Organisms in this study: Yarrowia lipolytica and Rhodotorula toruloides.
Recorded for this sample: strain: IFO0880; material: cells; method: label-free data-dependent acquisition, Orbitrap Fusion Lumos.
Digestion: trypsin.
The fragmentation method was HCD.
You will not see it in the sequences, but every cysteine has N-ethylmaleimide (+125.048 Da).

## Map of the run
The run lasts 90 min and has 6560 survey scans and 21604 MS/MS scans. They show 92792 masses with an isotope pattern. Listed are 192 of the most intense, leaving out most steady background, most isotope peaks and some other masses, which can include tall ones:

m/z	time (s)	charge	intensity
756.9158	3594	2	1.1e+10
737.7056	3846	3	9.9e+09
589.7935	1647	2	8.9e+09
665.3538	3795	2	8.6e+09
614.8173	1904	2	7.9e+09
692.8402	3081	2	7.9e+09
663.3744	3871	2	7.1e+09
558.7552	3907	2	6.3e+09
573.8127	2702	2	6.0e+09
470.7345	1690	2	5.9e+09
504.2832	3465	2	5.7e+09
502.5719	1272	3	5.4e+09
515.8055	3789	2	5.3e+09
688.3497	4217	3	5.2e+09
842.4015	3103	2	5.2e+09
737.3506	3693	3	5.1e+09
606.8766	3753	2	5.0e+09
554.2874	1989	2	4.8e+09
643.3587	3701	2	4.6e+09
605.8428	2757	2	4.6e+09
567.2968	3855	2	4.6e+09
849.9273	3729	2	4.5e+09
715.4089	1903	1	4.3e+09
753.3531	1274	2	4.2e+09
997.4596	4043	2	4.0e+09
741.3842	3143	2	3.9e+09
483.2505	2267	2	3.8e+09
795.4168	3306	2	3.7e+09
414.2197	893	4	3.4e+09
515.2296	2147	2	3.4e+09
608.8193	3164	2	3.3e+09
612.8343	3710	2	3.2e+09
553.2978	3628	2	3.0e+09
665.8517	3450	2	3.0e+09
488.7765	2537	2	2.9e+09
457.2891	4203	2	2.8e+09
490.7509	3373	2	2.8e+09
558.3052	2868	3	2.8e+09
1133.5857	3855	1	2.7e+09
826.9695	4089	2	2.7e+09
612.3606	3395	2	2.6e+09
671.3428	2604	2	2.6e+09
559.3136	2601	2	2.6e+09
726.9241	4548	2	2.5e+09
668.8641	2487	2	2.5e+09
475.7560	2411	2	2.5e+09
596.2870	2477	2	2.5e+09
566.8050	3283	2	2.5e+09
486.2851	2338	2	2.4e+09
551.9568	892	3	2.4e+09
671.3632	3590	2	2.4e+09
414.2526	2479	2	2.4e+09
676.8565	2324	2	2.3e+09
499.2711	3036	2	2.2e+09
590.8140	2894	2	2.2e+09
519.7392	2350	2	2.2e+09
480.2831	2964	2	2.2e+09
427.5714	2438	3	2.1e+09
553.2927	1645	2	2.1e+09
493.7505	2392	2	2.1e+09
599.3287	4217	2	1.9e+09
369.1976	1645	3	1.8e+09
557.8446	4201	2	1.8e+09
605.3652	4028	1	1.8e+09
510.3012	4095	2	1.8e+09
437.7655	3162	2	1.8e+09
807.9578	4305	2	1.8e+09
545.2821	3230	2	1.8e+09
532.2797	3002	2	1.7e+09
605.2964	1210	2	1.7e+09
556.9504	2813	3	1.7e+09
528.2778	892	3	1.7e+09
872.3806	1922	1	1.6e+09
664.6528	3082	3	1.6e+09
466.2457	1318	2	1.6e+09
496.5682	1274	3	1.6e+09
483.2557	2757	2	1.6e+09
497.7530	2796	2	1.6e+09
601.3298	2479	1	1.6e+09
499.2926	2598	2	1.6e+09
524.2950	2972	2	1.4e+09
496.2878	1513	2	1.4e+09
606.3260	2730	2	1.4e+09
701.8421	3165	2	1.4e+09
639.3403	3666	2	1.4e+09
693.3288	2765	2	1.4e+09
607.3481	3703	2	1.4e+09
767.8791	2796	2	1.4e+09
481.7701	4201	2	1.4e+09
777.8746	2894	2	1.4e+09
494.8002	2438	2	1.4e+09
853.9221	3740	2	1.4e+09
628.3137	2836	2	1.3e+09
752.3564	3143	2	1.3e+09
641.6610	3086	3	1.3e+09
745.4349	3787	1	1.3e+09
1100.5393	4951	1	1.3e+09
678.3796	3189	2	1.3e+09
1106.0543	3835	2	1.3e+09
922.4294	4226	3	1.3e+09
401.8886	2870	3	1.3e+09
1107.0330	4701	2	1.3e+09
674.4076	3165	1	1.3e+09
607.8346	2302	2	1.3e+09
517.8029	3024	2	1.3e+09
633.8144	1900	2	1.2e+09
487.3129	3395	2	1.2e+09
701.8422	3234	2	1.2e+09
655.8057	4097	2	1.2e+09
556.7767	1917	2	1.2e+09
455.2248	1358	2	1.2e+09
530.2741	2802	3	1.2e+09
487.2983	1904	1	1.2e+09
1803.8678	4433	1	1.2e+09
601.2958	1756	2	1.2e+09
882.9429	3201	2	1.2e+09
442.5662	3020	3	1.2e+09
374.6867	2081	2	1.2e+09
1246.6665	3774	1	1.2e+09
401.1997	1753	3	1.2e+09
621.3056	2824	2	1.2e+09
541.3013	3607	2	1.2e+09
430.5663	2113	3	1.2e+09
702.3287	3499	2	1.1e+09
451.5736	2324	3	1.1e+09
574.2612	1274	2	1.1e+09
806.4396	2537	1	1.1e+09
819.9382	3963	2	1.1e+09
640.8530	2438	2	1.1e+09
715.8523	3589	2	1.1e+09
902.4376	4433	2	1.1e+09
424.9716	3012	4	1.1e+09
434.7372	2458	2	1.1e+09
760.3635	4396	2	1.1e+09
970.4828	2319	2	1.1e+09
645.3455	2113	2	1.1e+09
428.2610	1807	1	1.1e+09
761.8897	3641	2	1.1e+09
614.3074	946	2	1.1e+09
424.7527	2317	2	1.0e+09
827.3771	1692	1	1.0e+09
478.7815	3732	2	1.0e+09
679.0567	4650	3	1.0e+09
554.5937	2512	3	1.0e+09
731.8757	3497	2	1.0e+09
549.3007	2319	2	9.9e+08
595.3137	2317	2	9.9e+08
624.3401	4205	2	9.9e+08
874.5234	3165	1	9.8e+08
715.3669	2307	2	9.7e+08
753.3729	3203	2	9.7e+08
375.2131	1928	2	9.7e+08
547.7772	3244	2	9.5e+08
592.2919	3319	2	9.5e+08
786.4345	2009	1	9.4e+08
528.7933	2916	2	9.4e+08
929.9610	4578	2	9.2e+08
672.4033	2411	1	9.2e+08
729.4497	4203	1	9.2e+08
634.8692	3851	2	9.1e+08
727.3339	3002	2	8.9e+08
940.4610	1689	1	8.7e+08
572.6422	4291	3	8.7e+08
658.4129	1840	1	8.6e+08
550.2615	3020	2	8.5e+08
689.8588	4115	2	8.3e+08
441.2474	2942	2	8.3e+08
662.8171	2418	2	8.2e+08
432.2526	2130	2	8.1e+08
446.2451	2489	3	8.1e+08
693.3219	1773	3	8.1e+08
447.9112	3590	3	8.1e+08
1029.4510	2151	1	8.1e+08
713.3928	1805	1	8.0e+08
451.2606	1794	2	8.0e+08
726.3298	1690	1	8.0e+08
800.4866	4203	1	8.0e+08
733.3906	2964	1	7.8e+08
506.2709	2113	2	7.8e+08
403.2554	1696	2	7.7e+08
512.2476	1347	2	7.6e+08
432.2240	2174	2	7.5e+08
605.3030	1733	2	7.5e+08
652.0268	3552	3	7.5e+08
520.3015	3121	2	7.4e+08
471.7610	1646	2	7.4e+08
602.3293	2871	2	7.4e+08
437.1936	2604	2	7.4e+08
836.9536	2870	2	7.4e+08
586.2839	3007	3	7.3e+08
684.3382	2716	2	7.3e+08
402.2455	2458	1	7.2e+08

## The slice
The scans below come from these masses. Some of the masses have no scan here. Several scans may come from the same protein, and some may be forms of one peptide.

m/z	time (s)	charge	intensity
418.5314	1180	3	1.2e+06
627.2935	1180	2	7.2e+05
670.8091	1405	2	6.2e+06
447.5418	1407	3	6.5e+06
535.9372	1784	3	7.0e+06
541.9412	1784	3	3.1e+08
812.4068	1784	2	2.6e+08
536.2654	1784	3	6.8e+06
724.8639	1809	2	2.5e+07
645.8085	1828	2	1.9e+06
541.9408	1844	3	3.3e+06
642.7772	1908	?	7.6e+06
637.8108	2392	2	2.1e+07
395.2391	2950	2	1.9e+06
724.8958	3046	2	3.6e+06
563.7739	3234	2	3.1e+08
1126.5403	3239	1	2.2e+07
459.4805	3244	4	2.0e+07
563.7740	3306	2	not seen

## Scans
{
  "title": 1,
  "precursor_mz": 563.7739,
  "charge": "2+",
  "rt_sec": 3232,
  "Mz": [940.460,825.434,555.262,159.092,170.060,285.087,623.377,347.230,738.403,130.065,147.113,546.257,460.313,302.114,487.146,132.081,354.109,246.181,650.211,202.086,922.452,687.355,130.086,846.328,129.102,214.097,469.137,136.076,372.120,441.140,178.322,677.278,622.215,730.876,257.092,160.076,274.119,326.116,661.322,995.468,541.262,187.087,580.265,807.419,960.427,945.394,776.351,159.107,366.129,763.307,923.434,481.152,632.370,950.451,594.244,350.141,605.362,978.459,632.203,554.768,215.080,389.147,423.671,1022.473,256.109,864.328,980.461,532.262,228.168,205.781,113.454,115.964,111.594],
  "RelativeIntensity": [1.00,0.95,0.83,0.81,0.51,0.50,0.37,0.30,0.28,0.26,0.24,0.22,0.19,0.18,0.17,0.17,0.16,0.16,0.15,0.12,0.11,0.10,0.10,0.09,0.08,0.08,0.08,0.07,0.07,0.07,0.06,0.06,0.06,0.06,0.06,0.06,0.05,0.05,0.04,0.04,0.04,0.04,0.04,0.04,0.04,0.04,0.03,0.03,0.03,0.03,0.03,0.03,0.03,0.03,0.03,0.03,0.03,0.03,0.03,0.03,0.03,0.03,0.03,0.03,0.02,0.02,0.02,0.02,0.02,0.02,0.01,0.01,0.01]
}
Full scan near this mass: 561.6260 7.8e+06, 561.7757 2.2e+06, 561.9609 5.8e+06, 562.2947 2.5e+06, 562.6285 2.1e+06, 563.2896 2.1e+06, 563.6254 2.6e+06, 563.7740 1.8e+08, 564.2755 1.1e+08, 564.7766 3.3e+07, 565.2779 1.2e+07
Interpretation: WDSDYLTVK, 99%
Annotation: 129.102: y1-18, 130.086: y1-17, 136.076: imm(Y), 147.113: y1, 159.092: imm(W), 228.168: y2-18, 246.181: y2, 274.119: a2, 302.114: b2, 347.230: y3, 366.129: int(SDY), 389.147: b3, 460.313: y4, 554.768: parent-18(2+), 555.262: parent-17(2+), 605.362: y5-18, 623.377: y5, 738.403: y6, 807.419: y7-18, 825.434: y7, 922.452: y8-18, 923.434: y8-17, 940.460: y8

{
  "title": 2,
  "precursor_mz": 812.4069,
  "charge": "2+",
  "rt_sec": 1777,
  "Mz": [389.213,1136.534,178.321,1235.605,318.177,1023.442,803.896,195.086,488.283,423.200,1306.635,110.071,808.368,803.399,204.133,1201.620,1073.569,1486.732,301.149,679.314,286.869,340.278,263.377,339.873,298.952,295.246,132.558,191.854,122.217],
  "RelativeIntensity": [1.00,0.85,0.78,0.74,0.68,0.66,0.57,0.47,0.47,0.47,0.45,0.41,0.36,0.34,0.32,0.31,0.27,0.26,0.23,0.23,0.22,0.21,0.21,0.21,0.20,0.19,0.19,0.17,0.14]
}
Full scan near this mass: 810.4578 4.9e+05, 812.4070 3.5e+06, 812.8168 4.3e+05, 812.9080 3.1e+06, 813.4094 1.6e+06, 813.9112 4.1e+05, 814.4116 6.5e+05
Interpretation: HGIDQQESQLVANGK, 99%
Annotation: 110.071: imm(H), 195.086: b2, 204.133: y2, 301.149: y3-17, 318.177: y3, 389.213: y4, 423.200: b4, 488.283: y5, 679.314: b6, 803.399: parent-18(2+), 803.896: parent-17(2+), 808.368: b7, 1023.442: b9, 1073.569: y10, 1136.534: b10, 1201.620: y11, 1235.605: b11, 1306.635: b12, 1486.732: y14

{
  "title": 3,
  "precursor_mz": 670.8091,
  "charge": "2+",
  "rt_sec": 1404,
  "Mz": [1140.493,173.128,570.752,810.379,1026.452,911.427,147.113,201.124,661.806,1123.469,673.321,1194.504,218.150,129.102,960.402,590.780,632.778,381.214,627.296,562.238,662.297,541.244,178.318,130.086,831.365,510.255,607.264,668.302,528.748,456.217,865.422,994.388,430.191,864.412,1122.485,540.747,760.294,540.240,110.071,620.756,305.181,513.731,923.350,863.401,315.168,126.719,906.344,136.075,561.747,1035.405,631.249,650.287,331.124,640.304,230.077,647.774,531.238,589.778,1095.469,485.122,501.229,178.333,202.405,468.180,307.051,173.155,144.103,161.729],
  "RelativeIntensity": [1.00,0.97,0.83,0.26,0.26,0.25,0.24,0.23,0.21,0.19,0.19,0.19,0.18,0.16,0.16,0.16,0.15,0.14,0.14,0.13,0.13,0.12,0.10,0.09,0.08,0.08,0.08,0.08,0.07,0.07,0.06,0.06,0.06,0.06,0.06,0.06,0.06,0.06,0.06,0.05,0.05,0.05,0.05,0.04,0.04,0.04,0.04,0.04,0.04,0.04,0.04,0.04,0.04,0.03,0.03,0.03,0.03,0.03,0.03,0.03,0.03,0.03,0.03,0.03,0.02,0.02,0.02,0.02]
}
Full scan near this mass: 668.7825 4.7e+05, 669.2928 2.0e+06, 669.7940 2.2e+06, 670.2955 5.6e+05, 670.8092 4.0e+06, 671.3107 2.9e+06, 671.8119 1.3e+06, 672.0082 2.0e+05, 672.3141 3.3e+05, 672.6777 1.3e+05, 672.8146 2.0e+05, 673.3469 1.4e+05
Interpretation: SINDTHYEYAK, 99%
Annotation: 110.071: imm(H), 129.102: y1-18, 130.086: y1-17, 136.075: imm(Y), 147.113: y1, 173.128: a2, 201.124: b2, 218.150: y2, 230.077: int(ND), 315.168: b3, 331.124: int(NDT), 381.214: y3, 430.191: b4, 456.217: y7(2+), 468.180: int(NDTH), 510.255: y4, 513.731: y8(2+), 531.238: b5, 561.747: y9-18(2+), 562.238: b9(2+), 570.752: y9(2+), 627.296: y10(2+), 640.304: a6, 650.287: b6-18, 661.806: parent-18(2+), 662.297: parent-17(2+), 668.302: b6, 673.321: y5, 810.379: y6, 831.365: b7, 911.427: y7, 960.402: b8, 1026.452: y8, 1095.469: a9, 1122.485: y9-18, 1123.469: b9, 1140.493: y9, 1194.504: b10

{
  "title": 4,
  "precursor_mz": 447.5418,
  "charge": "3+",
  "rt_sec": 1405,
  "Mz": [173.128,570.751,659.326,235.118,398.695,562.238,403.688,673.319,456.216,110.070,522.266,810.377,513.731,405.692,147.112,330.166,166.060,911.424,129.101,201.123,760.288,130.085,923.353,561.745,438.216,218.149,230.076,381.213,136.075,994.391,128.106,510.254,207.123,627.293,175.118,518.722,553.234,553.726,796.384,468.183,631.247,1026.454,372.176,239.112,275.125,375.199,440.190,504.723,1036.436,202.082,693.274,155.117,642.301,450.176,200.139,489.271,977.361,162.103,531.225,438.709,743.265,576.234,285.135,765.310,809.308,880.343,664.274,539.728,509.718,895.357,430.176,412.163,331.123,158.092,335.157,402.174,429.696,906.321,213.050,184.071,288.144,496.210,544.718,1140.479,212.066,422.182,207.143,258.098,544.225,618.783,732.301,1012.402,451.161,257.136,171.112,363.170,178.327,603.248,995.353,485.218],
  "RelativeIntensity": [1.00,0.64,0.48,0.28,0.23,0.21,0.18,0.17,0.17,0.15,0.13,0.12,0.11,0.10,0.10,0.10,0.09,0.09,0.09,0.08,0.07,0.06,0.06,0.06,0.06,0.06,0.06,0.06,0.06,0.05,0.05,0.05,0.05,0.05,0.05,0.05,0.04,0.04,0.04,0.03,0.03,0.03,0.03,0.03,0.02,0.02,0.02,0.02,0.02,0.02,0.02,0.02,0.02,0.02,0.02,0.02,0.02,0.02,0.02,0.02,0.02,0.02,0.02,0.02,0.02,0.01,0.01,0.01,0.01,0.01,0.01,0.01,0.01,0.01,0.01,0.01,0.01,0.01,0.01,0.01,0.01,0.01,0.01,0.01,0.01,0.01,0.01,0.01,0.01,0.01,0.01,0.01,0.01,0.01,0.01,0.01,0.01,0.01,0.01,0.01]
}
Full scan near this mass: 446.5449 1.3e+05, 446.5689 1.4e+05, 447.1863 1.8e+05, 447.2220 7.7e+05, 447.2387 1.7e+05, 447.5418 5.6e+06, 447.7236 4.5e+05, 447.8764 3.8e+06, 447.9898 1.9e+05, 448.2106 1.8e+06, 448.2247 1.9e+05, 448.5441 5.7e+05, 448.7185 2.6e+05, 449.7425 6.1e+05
Same neutral mass as scan 3, at another charge and at about the same time. Recurring here: scan 3's y5, y6, y7, y7(2+), y8, y8(2+), y9(2+) and y10(2+).
Interpretation: SINDTHYEYAK, 99%
Annotation: 110.070: imm(H), 129.101: y1-18, 130.085: y1-17, 136.075: imm(Y), 147.112: y1, 173.128: a2, 200.139: y2-18, 201.123: b2, 202.082: int(ND-28), 218.149: y2, 230.076: int(ND), 239.112: int(TH), 331.123: int(NDT), 381.213: y3, 402.174: int(THY), 405.692: y6(2+), 456.216: y7(2+), 468.183: int(NDTH), 504.723: y8-18(2+), 510.254: y4, 513.731: y8(2+), 553.234: b9-18(2+), 553.726: b9-17(2+), 561.745: y9-18(2+), 562.238: b9(2+), 570.751: y9(2+), 618.783: y10-17(2+), 627.293: y10(2+), 673.319: y5, 810.377: y6, 911.424: y7, 1026.454: y8

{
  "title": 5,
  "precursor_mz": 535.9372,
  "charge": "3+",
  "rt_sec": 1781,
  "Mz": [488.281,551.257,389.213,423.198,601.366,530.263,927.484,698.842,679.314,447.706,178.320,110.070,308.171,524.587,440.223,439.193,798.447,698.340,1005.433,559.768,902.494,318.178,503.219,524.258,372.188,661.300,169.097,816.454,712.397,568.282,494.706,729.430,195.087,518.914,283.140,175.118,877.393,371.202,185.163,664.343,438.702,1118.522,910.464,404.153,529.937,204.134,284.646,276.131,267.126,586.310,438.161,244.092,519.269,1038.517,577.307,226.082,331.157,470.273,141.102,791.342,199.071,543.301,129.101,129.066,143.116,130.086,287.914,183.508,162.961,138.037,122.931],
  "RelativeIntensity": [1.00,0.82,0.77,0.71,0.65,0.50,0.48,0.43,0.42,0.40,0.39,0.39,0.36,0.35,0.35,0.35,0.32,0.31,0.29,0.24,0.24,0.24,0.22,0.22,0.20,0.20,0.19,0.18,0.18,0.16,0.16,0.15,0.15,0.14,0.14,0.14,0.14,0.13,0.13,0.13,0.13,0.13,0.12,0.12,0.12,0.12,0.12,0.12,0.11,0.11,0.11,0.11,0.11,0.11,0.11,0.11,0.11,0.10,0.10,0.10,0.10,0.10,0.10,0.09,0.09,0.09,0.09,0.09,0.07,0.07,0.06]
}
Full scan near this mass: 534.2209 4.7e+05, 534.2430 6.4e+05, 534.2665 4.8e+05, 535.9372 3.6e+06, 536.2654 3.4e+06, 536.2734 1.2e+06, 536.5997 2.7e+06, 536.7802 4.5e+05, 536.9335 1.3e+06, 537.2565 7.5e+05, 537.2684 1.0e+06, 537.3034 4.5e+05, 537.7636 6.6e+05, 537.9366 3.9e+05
Compared with scan 2, this peptide measures about 18.01 Da lighter. The peaks in common include that scan's b2, b4, b6, y2, y3, y4 and y5. Moved by the same mass: that scan's b9 to 1005.433, b10 to 1118.522.
Interpretation: HGIDQQE[-18.0106]SQLVANGK, 55% / HGIDQQES[-18.0106]QLVANGK, 35%
Too few site-determining ions to place the modification firmly.
Annotation under the best match: 110.070: imm(H), 129.101: y1-18, 130.086: y1-17, 195.087: b2, 199.071: int(E[-18.0106]S), 204.134: y2, 244.092: int(DQ), 267.126: b5-18(2+), 276.131: b5(2+), 308.171: b3, 318.178: y3, 331.157: b6-18(2+), 371.202: y4-18, 372.188: y4-17, 389.213: y4, 423.198: b4, 439.193: b8(2+), 488.281: y5, 494.706: b9-17(2+), 503.219: b9(2+), 519.269: y10-18(2+), 529.937: parent-18(3+), 530.263: parent-17(3+), 551.257: b5, 559.768: b10(2+), 601.366: y6, 661.300: b6-18, 679.314: b6, 712.397: y7-17, 729.430: y7, 798.447: y8-18, 816.454: y8, 910.464: y9-17, 927.484: y9, 1005.433: b9, 1038.517: y10-17, 1118.522: b10

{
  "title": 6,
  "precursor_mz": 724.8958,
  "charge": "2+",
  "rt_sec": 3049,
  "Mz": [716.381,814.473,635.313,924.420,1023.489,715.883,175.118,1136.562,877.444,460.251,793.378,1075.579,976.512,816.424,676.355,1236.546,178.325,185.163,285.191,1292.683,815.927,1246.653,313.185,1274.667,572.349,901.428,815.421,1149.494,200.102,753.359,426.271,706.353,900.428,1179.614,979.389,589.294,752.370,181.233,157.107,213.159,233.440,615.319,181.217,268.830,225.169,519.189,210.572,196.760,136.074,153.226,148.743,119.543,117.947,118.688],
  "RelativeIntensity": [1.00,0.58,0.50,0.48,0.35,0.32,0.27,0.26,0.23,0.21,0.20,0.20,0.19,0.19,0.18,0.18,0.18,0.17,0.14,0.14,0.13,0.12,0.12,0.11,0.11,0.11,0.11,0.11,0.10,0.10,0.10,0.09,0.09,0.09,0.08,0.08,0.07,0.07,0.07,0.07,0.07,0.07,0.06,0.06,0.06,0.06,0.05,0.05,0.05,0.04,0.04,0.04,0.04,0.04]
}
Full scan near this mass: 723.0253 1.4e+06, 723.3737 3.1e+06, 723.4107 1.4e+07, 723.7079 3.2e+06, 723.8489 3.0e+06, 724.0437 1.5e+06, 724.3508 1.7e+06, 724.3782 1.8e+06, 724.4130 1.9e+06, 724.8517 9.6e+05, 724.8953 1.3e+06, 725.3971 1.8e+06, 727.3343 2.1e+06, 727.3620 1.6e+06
Interpretation: RLSYDLEVVQAR, 99%
Annotation: 136.074: imm(Y), 157.107: y1-18, 175.118: y1, 200.102: int(QA), 572.349: y5, 635.313: b5, 715.883: parent-18(2+), 716.381: parent-17(2+), 814.473: y7, 877.444: b7, 976.512: b8, 1075.579: b9, 1179.614: y10, 1274.667: b11, 1292.683: y11

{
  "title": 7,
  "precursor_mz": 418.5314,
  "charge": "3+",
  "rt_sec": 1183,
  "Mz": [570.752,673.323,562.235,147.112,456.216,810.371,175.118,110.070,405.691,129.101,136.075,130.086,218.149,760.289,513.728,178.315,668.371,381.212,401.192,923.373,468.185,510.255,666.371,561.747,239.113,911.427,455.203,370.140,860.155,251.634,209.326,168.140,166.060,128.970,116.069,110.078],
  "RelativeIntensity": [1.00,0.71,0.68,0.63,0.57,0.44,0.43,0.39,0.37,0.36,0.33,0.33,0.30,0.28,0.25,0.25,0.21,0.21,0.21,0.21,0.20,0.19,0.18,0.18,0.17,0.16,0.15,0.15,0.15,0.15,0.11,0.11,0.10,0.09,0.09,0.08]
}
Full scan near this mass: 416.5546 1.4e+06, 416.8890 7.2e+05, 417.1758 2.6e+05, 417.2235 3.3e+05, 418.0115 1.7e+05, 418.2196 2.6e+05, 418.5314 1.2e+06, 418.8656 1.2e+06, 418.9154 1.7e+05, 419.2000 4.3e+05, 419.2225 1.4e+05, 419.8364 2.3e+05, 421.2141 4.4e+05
Relative to scan 4, the neutral mass is about 87.03 Da lighter. The peaks in common include scan 4's y4, y5, y6, y6(2+), y7, y7(2+), y8(2+) and y9(2+).
Interpretation: INDTHYEYAK, 99%
Annotation: 110.070: imm(H), 129.101: y1-18, 130.086: y1-17, 136.075: imm(Y), 147.112: y1, 218.149: y2, 239.113: int(TH), 381.212: y3, 405.691: y6(2+), 456.216: y7(2+), 468.185: int(NDTH), 510.255: y4, 513.728: y8(2+), 561.747: y9-18(2+), 562.235: y9-17(2+), 570.752: y9(2+), 673.323: y5, 810.371: y6, 911.427: y7

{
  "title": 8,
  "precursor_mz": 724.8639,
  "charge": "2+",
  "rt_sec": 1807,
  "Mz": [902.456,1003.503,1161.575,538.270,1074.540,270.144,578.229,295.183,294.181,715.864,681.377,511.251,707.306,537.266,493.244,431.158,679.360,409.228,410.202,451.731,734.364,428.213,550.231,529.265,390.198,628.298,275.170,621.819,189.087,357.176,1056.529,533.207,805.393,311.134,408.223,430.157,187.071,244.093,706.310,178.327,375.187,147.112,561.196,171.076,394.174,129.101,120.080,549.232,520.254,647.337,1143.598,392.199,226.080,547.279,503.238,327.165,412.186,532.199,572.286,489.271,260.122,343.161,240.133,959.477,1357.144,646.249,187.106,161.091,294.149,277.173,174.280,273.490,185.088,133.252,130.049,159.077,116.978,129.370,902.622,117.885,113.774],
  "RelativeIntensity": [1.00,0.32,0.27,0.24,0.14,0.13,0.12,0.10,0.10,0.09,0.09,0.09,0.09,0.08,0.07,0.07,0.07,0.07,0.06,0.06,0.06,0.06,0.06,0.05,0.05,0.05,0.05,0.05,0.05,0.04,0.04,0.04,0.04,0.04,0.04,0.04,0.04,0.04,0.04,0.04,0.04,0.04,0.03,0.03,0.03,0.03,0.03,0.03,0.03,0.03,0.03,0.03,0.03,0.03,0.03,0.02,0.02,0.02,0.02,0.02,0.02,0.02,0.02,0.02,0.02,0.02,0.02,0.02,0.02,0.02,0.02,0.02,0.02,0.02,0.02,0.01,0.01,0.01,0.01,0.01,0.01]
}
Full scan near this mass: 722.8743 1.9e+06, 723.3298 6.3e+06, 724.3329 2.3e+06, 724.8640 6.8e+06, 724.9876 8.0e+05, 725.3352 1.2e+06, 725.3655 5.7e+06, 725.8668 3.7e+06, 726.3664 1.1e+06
Interpretation: TSVSATPASSAVDAGK, 99%
Annotation: 129.101: y1-18, 147.112: y1, 159.077: int(SA), 161.091: a2, 171.076: b2-18, 187.071: int(DA), 187.106: y2-17, 189.087: b2, 244.093: int(DAG), 260.122: int(SAT), 270.144: b3-18, 275.170: y3, 343.161: int(PASS), 357.176: b4-18, 375.187: b4, 390.198: y4, 428.213: b5-18, 451.731: y10(2+), 489.271: y5, 493.244: y11-18(2+), 529.265: b6-18, 547.279: b6, 572.286: y13-18(2+), 621.819: y14-18(2+), 647.337: y7, 715.864: parent-18(2+), 734.364: y8, 805.393: y9, 902.456: y10, 1003.503: y11, 1056.529: y12-18, 1074.540: y12, 1161.575: y13

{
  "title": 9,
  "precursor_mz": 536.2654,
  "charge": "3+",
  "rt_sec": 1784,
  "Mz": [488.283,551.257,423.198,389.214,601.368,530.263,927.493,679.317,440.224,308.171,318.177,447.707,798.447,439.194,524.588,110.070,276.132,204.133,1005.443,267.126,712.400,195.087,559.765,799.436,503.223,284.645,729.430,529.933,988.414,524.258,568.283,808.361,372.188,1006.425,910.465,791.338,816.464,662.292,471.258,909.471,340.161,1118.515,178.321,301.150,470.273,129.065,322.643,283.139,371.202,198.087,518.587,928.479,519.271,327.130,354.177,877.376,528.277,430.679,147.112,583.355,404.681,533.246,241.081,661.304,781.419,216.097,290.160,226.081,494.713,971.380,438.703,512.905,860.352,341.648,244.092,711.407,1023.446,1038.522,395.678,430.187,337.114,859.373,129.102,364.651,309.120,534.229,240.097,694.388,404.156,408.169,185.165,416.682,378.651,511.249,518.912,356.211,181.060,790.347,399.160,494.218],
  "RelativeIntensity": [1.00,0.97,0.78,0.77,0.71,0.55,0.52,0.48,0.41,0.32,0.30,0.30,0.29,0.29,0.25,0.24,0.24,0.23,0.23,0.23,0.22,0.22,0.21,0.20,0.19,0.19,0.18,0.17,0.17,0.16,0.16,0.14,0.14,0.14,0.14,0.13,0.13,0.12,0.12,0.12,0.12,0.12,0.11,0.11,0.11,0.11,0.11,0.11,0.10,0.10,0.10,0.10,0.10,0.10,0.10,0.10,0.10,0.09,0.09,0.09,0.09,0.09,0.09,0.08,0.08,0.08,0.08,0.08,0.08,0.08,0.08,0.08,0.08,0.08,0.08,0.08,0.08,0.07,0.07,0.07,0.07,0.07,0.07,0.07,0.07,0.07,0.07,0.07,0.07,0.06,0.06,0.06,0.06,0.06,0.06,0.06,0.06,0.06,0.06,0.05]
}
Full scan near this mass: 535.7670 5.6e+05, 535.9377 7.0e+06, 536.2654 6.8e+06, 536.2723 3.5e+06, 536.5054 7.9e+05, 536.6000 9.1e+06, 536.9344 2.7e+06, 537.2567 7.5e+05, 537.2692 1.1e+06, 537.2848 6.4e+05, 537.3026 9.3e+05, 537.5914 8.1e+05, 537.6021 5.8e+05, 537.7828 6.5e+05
Compared with scan 2, this peptide measures about 17.02 Da lighter. Recurring here: that scan's b2, b4, b6, b7, y2, y3, y4 and y5. Shifted by that mass: scan 2's b9 to 1006.425.
Interpretation: HGIDQQESQ[-17.0265]LVANGK, 70% / other, 30%
Annotation: 110.070: imm(H), 129.102: y1-18, 147.112: y1, 195.087: b2, 204.133: y2, 216.097: int(DQ-28), 244.092: int(DQ), 267.126: b5-18(2+), 276.132: b5(2+), 290.160: b3-18, 301.150: y3-17, 308.171: b3, 318.177: y3, 340.161: b6(2+), 371.202: y4-18, 372.188: y4-17, 389.214: y4, 395.678: b7-18(2+), 404.681: b7(2+), 423.198: b4, 439.194: b8-18(2+), 471.258: y5-17, 488.283: y5, 494.713: b9-18(2+), 530.263: parent-18(3+), 533.246: b5-18, 534.229: b5-17, 551.257: b5, 601.368: y6, 661.304: b6-18, 662.292: b6-17, 679.317: b6, 712.400: y7, 781.419: y8-18, 790.347: b7-18, 791.338: b7-17, 799.436: y8, 808.361: b7, 877.376: b8-18, 910.465: y9-18, 928.479: y9, 988.414: b9-18, 1006.425: b9, 1038.522: y10-18

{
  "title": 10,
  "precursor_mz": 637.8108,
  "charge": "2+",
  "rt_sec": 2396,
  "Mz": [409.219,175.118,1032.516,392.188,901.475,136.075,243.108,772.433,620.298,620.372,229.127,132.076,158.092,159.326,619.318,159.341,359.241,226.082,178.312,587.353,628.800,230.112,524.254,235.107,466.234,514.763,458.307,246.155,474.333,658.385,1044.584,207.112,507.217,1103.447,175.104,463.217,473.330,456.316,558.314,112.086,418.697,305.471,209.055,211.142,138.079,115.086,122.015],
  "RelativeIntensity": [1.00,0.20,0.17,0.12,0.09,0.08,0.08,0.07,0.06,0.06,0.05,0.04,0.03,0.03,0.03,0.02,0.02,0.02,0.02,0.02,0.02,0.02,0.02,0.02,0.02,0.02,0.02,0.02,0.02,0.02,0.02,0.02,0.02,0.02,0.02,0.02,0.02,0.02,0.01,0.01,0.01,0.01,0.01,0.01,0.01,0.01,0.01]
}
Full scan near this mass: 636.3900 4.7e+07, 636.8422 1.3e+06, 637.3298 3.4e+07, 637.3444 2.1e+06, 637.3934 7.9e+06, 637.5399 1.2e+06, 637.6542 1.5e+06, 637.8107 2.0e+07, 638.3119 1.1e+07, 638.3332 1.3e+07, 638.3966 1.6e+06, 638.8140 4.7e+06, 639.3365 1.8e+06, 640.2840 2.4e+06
Interpretation: NQMENAEVALR, 99%
Annotation: 112.086: imm(R-17), 158.092: y1-17, 175.118: y1, 226.082: b2-17, 243.108: b2, 359.241: y3, 458.307: y4, 587.353: y5, 628.800: parent-18(2+), 658.385: y6, 772.433: y7, 901.475: y8, 1032.516: y9

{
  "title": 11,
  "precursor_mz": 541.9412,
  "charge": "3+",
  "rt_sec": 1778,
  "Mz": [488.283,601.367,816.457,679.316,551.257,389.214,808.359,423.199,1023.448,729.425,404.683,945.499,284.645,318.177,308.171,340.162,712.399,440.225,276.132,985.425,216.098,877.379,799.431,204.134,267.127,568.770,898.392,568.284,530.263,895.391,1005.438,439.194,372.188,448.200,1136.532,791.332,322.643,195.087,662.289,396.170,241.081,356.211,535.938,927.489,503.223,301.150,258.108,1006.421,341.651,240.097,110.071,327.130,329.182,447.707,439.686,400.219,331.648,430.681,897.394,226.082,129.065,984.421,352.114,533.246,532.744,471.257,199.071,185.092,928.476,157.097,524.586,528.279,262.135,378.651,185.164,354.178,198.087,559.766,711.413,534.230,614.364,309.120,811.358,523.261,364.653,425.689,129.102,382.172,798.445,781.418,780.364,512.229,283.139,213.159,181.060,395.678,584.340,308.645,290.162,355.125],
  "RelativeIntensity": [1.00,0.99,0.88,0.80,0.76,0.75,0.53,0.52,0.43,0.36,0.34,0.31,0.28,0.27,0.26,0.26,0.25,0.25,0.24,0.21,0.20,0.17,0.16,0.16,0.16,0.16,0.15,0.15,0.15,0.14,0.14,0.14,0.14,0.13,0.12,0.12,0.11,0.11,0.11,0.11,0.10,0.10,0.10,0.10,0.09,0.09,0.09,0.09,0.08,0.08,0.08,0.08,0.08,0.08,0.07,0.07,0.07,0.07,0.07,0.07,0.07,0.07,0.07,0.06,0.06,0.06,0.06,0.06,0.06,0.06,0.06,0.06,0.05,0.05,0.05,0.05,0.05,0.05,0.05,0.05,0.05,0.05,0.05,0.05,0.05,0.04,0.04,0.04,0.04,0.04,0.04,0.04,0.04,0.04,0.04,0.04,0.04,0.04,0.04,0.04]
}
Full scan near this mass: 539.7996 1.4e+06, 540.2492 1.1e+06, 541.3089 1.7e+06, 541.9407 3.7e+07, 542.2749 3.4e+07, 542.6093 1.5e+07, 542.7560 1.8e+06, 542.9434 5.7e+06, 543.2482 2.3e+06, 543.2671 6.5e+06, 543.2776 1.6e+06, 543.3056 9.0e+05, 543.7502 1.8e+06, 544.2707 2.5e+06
Same neutral mass as scan 2, in a different charge state and at about the same time. Recurring here: scan 2's b6, b7, b9, b10, y2, y3, y4 and y5.
Interpretation: HGIDQQESQLVANGK, 99%
Annotation: 110.071: imm(H), 129.102: y1-18, 185.164: int(LV-28), 195.087: b2, 198.087: int(SQ-18), 204.134: y2, 213.159: int(LV), 216.098: int(SQ), 240.097: int(QE-18), 258.108: int(QE), 267.127: b5-18(2+), 276.132: b5(2+), 290.162: b3-18, 301.150: y3-17, 308.171: b3, 318.177: y3, 329.182: int(SQL), 331.648: b6-17(2+), 340.162: b6(2+), 372.188: y4-17, 389.214: y4, 395.678: b7-18(2+), 396.170: b7-17(2+), 400.219: y8-17(2+), 404.683: b7(2+), 423.199: b4, 439.194: b8-18(2+), 439.686: b8-17(2+), 448.200: b8(2+), 471.257: y5-17, 488.283: y5, 503.223: b9-18(2+), 512.229: b9(2+), 523.261: a5, 528.279: y10-18(2+), 533.246: b5-18, 534.230: b5-17, 535.938: parent-18(3+), 551.257: b5, 559.766: b10-18(2+), 568.770: b10(2+), 584.340: y6-17, 601.367: y6, 662.289: b6-17, 679.316: b6, 712.399: y7-17, 729.425: y7, 780.364: a7, 791.332: b7-17, 798.445: y8-18, 799.431: y8-17, 808.359: b7, 816.457: y8, 877.379: b8-18, 895.391: b8, 927.489: y9-18, 928.476: y9-17, 945.499: y9, 1005.438: b9-18, 1006.421: b9-17, 1023.448: b9, 1136.532: b10

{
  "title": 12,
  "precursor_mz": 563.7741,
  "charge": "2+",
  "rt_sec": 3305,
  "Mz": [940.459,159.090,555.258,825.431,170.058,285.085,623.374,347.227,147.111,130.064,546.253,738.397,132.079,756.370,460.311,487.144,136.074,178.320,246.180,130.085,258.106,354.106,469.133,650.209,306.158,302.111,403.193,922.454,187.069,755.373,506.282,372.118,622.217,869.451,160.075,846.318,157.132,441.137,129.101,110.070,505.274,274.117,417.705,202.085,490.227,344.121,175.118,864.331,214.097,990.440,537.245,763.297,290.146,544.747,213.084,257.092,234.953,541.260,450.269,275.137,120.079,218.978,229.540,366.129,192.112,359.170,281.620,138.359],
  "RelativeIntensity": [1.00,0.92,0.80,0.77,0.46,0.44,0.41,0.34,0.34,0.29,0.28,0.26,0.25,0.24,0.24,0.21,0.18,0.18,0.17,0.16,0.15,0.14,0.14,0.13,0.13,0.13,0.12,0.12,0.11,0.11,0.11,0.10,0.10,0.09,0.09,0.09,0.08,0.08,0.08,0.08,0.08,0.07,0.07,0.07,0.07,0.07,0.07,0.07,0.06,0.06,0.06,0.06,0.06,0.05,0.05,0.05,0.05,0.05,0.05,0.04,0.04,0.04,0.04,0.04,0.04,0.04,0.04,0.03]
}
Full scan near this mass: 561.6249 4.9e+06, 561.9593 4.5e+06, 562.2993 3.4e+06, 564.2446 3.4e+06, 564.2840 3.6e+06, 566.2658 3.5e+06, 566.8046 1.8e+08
Same precursor as scan 1. Recurring here: that scan's y1, y2, y3, y4, y5, y6, y7 and y8.
Interpretation: WDSDYLTVK, 99%
Annotation: 129.101: y1-18, 130.085: y1-17, 136.074: imm(Y), 147.111: y1, 159.090: imm(W), 246.180: y2, 274.117: a2, 302.111: b2, 347.227: y3, 366.129: int(SDY), 460.311: y4, 555.258: parent-17(2+), 623.374: y5, 738.397: y6, 825.431: y7, 922.454: y8-18, 940.459: y8

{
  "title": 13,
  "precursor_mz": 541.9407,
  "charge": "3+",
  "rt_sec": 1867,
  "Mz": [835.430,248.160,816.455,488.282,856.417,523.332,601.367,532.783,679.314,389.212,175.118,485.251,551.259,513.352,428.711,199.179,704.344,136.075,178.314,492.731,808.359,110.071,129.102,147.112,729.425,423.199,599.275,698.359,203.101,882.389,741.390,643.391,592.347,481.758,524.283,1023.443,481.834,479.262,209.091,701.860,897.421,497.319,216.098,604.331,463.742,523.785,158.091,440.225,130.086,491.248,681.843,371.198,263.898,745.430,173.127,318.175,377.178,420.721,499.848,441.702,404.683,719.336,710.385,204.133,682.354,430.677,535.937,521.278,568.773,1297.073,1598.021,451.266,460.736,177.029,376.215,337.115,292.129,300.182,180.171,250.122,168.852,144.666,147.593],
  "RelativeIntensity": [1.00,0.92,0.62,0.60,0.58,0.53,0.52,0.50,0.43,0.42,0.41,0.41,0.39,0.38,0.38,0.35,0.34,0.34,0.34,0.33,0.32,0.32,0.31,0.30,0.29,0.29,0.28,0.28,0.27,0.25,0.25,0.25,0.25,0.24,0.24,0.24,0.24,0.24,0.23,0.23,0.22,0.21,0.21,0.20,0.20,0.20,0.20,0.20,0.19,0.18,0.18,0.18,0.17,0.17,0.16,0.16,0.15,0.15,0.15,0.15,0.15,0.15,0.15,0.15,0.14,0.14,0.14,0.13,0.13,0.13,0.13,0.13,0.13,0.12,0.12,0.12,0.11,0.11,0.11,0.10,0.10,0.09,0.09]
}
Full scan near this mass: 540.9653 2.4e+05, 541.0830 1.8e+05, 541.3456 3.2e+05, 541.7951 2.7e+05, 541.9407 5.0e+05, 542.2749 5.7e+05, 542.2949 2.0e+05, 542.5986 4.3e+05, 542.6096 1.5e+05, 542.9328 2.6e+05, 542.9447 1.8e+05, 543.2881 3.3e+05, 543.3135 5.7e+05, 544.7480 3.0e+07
The same neutral mass as scan 2, in a different charge state. Recurring here: scan 2's b4, b6, b7, b9, y2, y3, y4 and y5.
Interpretation: HGIDQQESQLVANGK, 99%
Annotation: 110.071: imm(H), 129.102: y1-18, 130.086: y1-17, 147.112: y1, 203.101: b4-18(2+), 204.133: y2, 318.175: y3, 389.212: y4, 404.683: b7(2+), 423.199: b4, 488.282: y5, 535.937: parent-18(3+), 551.259: b5, 568.773: b10(2+), 601.367: y6, 679.314: b6, 729.425: y7, 808.359: b7, 816.455: y8, 1023.443: b9

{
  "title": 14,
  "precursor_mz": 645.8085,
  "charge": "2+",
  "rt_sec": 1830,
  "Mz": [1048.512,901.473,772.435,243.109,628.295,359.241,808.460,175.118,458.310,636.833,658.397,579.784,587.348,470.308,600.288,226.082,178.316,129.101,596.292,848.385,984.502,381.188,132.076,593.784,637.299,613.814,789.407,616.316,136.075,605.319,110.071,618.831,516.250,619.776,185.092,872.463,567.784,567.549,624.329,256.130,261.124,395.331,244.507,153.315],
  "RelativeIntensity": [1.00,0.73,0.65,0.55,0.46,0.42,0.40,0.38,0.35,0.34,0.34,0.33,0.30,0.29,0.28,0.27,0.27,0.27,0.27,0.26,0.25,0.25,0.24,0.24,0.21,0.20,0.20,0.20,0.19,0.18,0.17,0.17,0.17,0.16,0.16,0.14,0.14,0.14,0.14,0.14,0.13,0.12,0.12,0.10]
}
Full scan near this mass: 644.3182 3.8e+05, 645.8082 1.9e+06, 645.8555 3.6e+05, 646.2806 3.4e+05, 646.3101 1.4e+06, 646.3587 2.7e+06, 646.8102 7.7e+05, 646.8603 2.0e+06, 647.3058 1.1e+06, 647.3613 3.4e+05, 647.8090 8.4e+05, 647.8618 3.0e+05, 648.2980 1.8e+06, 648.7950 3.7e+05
Against scan 10, this peptide measures about 16.00 Da heavier. Shared peaks include that scan's b2, y1, y3, y4, y5, y6, y7 and y8. Moved by the same mass: scan 10's y9 to 1048.512.
Interpretation: NQM[+15.9949]ENAEVALR, 99%
Annotation: 175.118: y1, 226.082: b2-17, 243.109: b2, 359.241: y3, 458.310: y4, 516.250: y9-17(2+), 579.784: y10-18(2+), 587.348: y5, 613.814: parent-64(2+), 637.299: parent-17(2+), 658.397: y6, 772.435: y7, 901.473: y8, 1048.512: y9

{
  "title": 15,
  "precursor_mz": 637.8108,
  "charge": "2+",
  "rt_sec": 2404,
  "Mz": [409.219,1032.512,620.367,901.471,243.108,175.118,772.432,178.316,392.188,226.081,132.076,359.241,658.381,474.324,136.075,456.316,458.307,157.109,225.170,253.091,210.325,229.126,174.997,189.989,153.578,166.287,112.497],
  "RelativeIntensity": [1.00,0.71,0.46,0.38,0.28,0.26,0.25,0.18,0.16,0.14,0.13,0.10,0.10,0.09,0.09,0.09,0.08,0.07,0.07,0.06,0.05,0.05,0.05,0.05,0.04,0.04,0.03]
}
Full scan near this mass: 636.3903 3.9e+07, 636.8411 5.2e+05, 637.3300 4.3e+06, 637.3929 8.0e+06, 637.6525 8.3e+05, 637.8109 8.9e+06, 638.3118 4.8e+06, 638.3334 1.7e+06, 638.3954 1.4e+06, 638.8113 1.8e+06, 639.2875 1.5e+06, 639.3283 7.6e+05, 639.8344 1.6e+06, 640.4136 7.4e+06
The same precursor as scan 10 and at about the same time. Shared peaks include scan 10's b2, y1, y3, y4, y6, y7, y8 and y9.
Interpretation: NQMENAEVALR, 99%
Annotation: 157.109: y1-18, 175.118: y1, 226.081: b2-17, 243.108: b2, 359.241: y3, 458.307: y4, 658.381: y6, 772.432: y7, 901.471: y8, 1032.512: y9

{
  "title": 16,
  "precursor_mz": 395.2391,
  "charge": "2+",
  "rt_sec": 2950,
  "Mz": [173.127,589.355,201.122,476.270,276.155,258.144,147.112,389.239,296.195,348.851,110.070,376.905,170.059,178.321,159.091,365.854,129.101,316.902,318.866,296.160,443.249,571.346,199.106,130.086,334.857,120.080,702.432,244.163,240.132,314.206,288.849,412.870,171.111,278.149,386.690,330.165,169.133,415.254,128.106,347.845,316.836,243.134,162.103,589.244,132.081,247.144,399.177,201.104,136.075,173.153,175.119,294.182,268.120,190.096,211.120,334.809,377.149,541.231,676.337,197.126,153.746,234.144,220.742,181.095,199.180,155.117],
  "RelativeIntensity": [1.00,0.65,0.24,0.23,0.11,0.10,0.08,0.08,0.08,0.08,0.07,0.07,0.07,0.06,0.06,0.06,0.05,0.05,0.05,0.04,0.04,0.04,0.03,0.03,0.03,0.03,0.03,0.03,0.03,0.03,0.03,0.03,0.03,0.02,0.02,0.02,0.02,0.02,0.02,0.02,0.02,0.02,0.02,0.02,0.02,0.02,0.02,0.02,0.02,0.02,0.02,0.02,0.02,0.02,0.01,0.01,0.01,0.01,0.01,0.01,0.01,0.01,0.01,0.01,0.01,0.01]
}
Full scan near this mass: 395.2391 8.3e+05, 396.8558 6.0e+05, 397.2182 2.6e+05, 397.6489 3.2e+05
Interpretation: SILSLEK, 60% / SLISIEK, 30%
Leucine and isoleucine cannot be told apart here.
Annotation under the best match: 129.101: y1-18, 130.086: y1-17, 147.112: y1, 173.127: a2, 201.122: b2, 243.134: int(LE), 258.144: y2-18, 276.155: y2, 296.195: b3-18, 314.206: b3, 330.165: int(SLE), 389.239: y3, 443.249: int(LSLE), 476.270: y4, 571.346: y5-18, 589.355: y5, 702.432: y6

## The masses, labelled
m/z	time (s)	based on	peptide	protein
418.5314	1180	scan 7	INDTHYEYAK	FGENESH: predicted gene_1.392 protein (A0A0K3CBL4)
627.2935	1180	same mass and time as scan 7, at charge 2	INDTHYEYAK	FGENESH: predicted gene_1.392 protein (A0A0K3CBL4)
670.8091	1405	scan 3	SINDTHYEYAK	FGENESH: predicted gene_1.392 protein (A0A0K3CBL4)
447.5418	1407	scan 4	SINDTHYEYAK	FGENESH: predicted gene_1.392 protein (A0A0K3CBL4)
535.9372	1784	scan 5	HGIDQQE[-18.0106]SQLVANGK (site uncertain)	FGENESH: predicted gene_1.392 protein (A0A0K3CBL4)
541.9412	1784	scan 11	HGIDQQESQLVANGK	FGENESH: predicted gene_1.392 protein (A0A0K3CBL4)
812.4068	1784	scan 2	HGIDQQESQLVANGK	FGENESH: predicted gene_1.392 protein (A0A0K3CBL4)
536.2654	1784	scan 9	HGIDQQESQ[-17.0265]LVANGK (uncertain)	FGENESH: predicted gene_1.392 protein (A0A0K3CBL4), if the peptide is right
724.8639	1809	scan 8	TSVSATPASSAVDAGK	Cell wall surface anchor family protein (A0A0K3CQ97)
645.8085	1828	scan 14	NQM[+15.9949]ENAEVALR	Cell wall surface anchor family protein (A0A0K3CQ97)
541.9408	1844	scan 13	HGIDQQESQLVANGK	FGENESH: predicted gene_1.392 protein (A0A0K3CBL4)
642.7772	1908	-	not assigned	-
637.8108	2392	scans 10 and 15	NQMENAEVALR	Cell wall surface anchor family protein (A0A0K3CQ97)
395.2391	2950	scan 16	SILSLEK (I or L uncertain)	a variant or close relative of Cell wall surface anchor family protein (A0A0K3CQ97)
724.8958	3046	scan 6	RLSYDLEVVQAR	Cell wall surface anchor family protein (A0A0K3CQ97)
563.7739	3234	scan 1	WDSDYLTVK	FGENESH: predicted gene_1.392 protein (A0A0K3CBL4)
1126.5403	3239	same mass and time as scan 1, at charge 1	WDSDYLTVK	FGENESH: predicted gene_1.392 protein (A0A0K3CBL4)
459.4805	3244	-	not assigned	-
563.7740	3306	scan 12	WDSDYLTVK	FGENESH: predicted gene_1.392 protein (A0A0K3CBL4)

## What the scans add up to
- Scans 1, 2, 3, 4, 5, 7, 11, 12 and 13: 4 peptides of FGENESH: predicted gene_1.392 protein (FGENESH: predicted gene_1.392, A0A0K3CBL4). These scans cover residues 104-114, 158-166 and 296-310 of its 395 residues. Scan 9 may belong here too.
- Scans 6, 8, 10, 14, 15 and 16: 4 peptides of Cell wall surface anchor family protein (FGENESH: predicted gene_14.66, A0A0K3CQ97) or of its close relatives.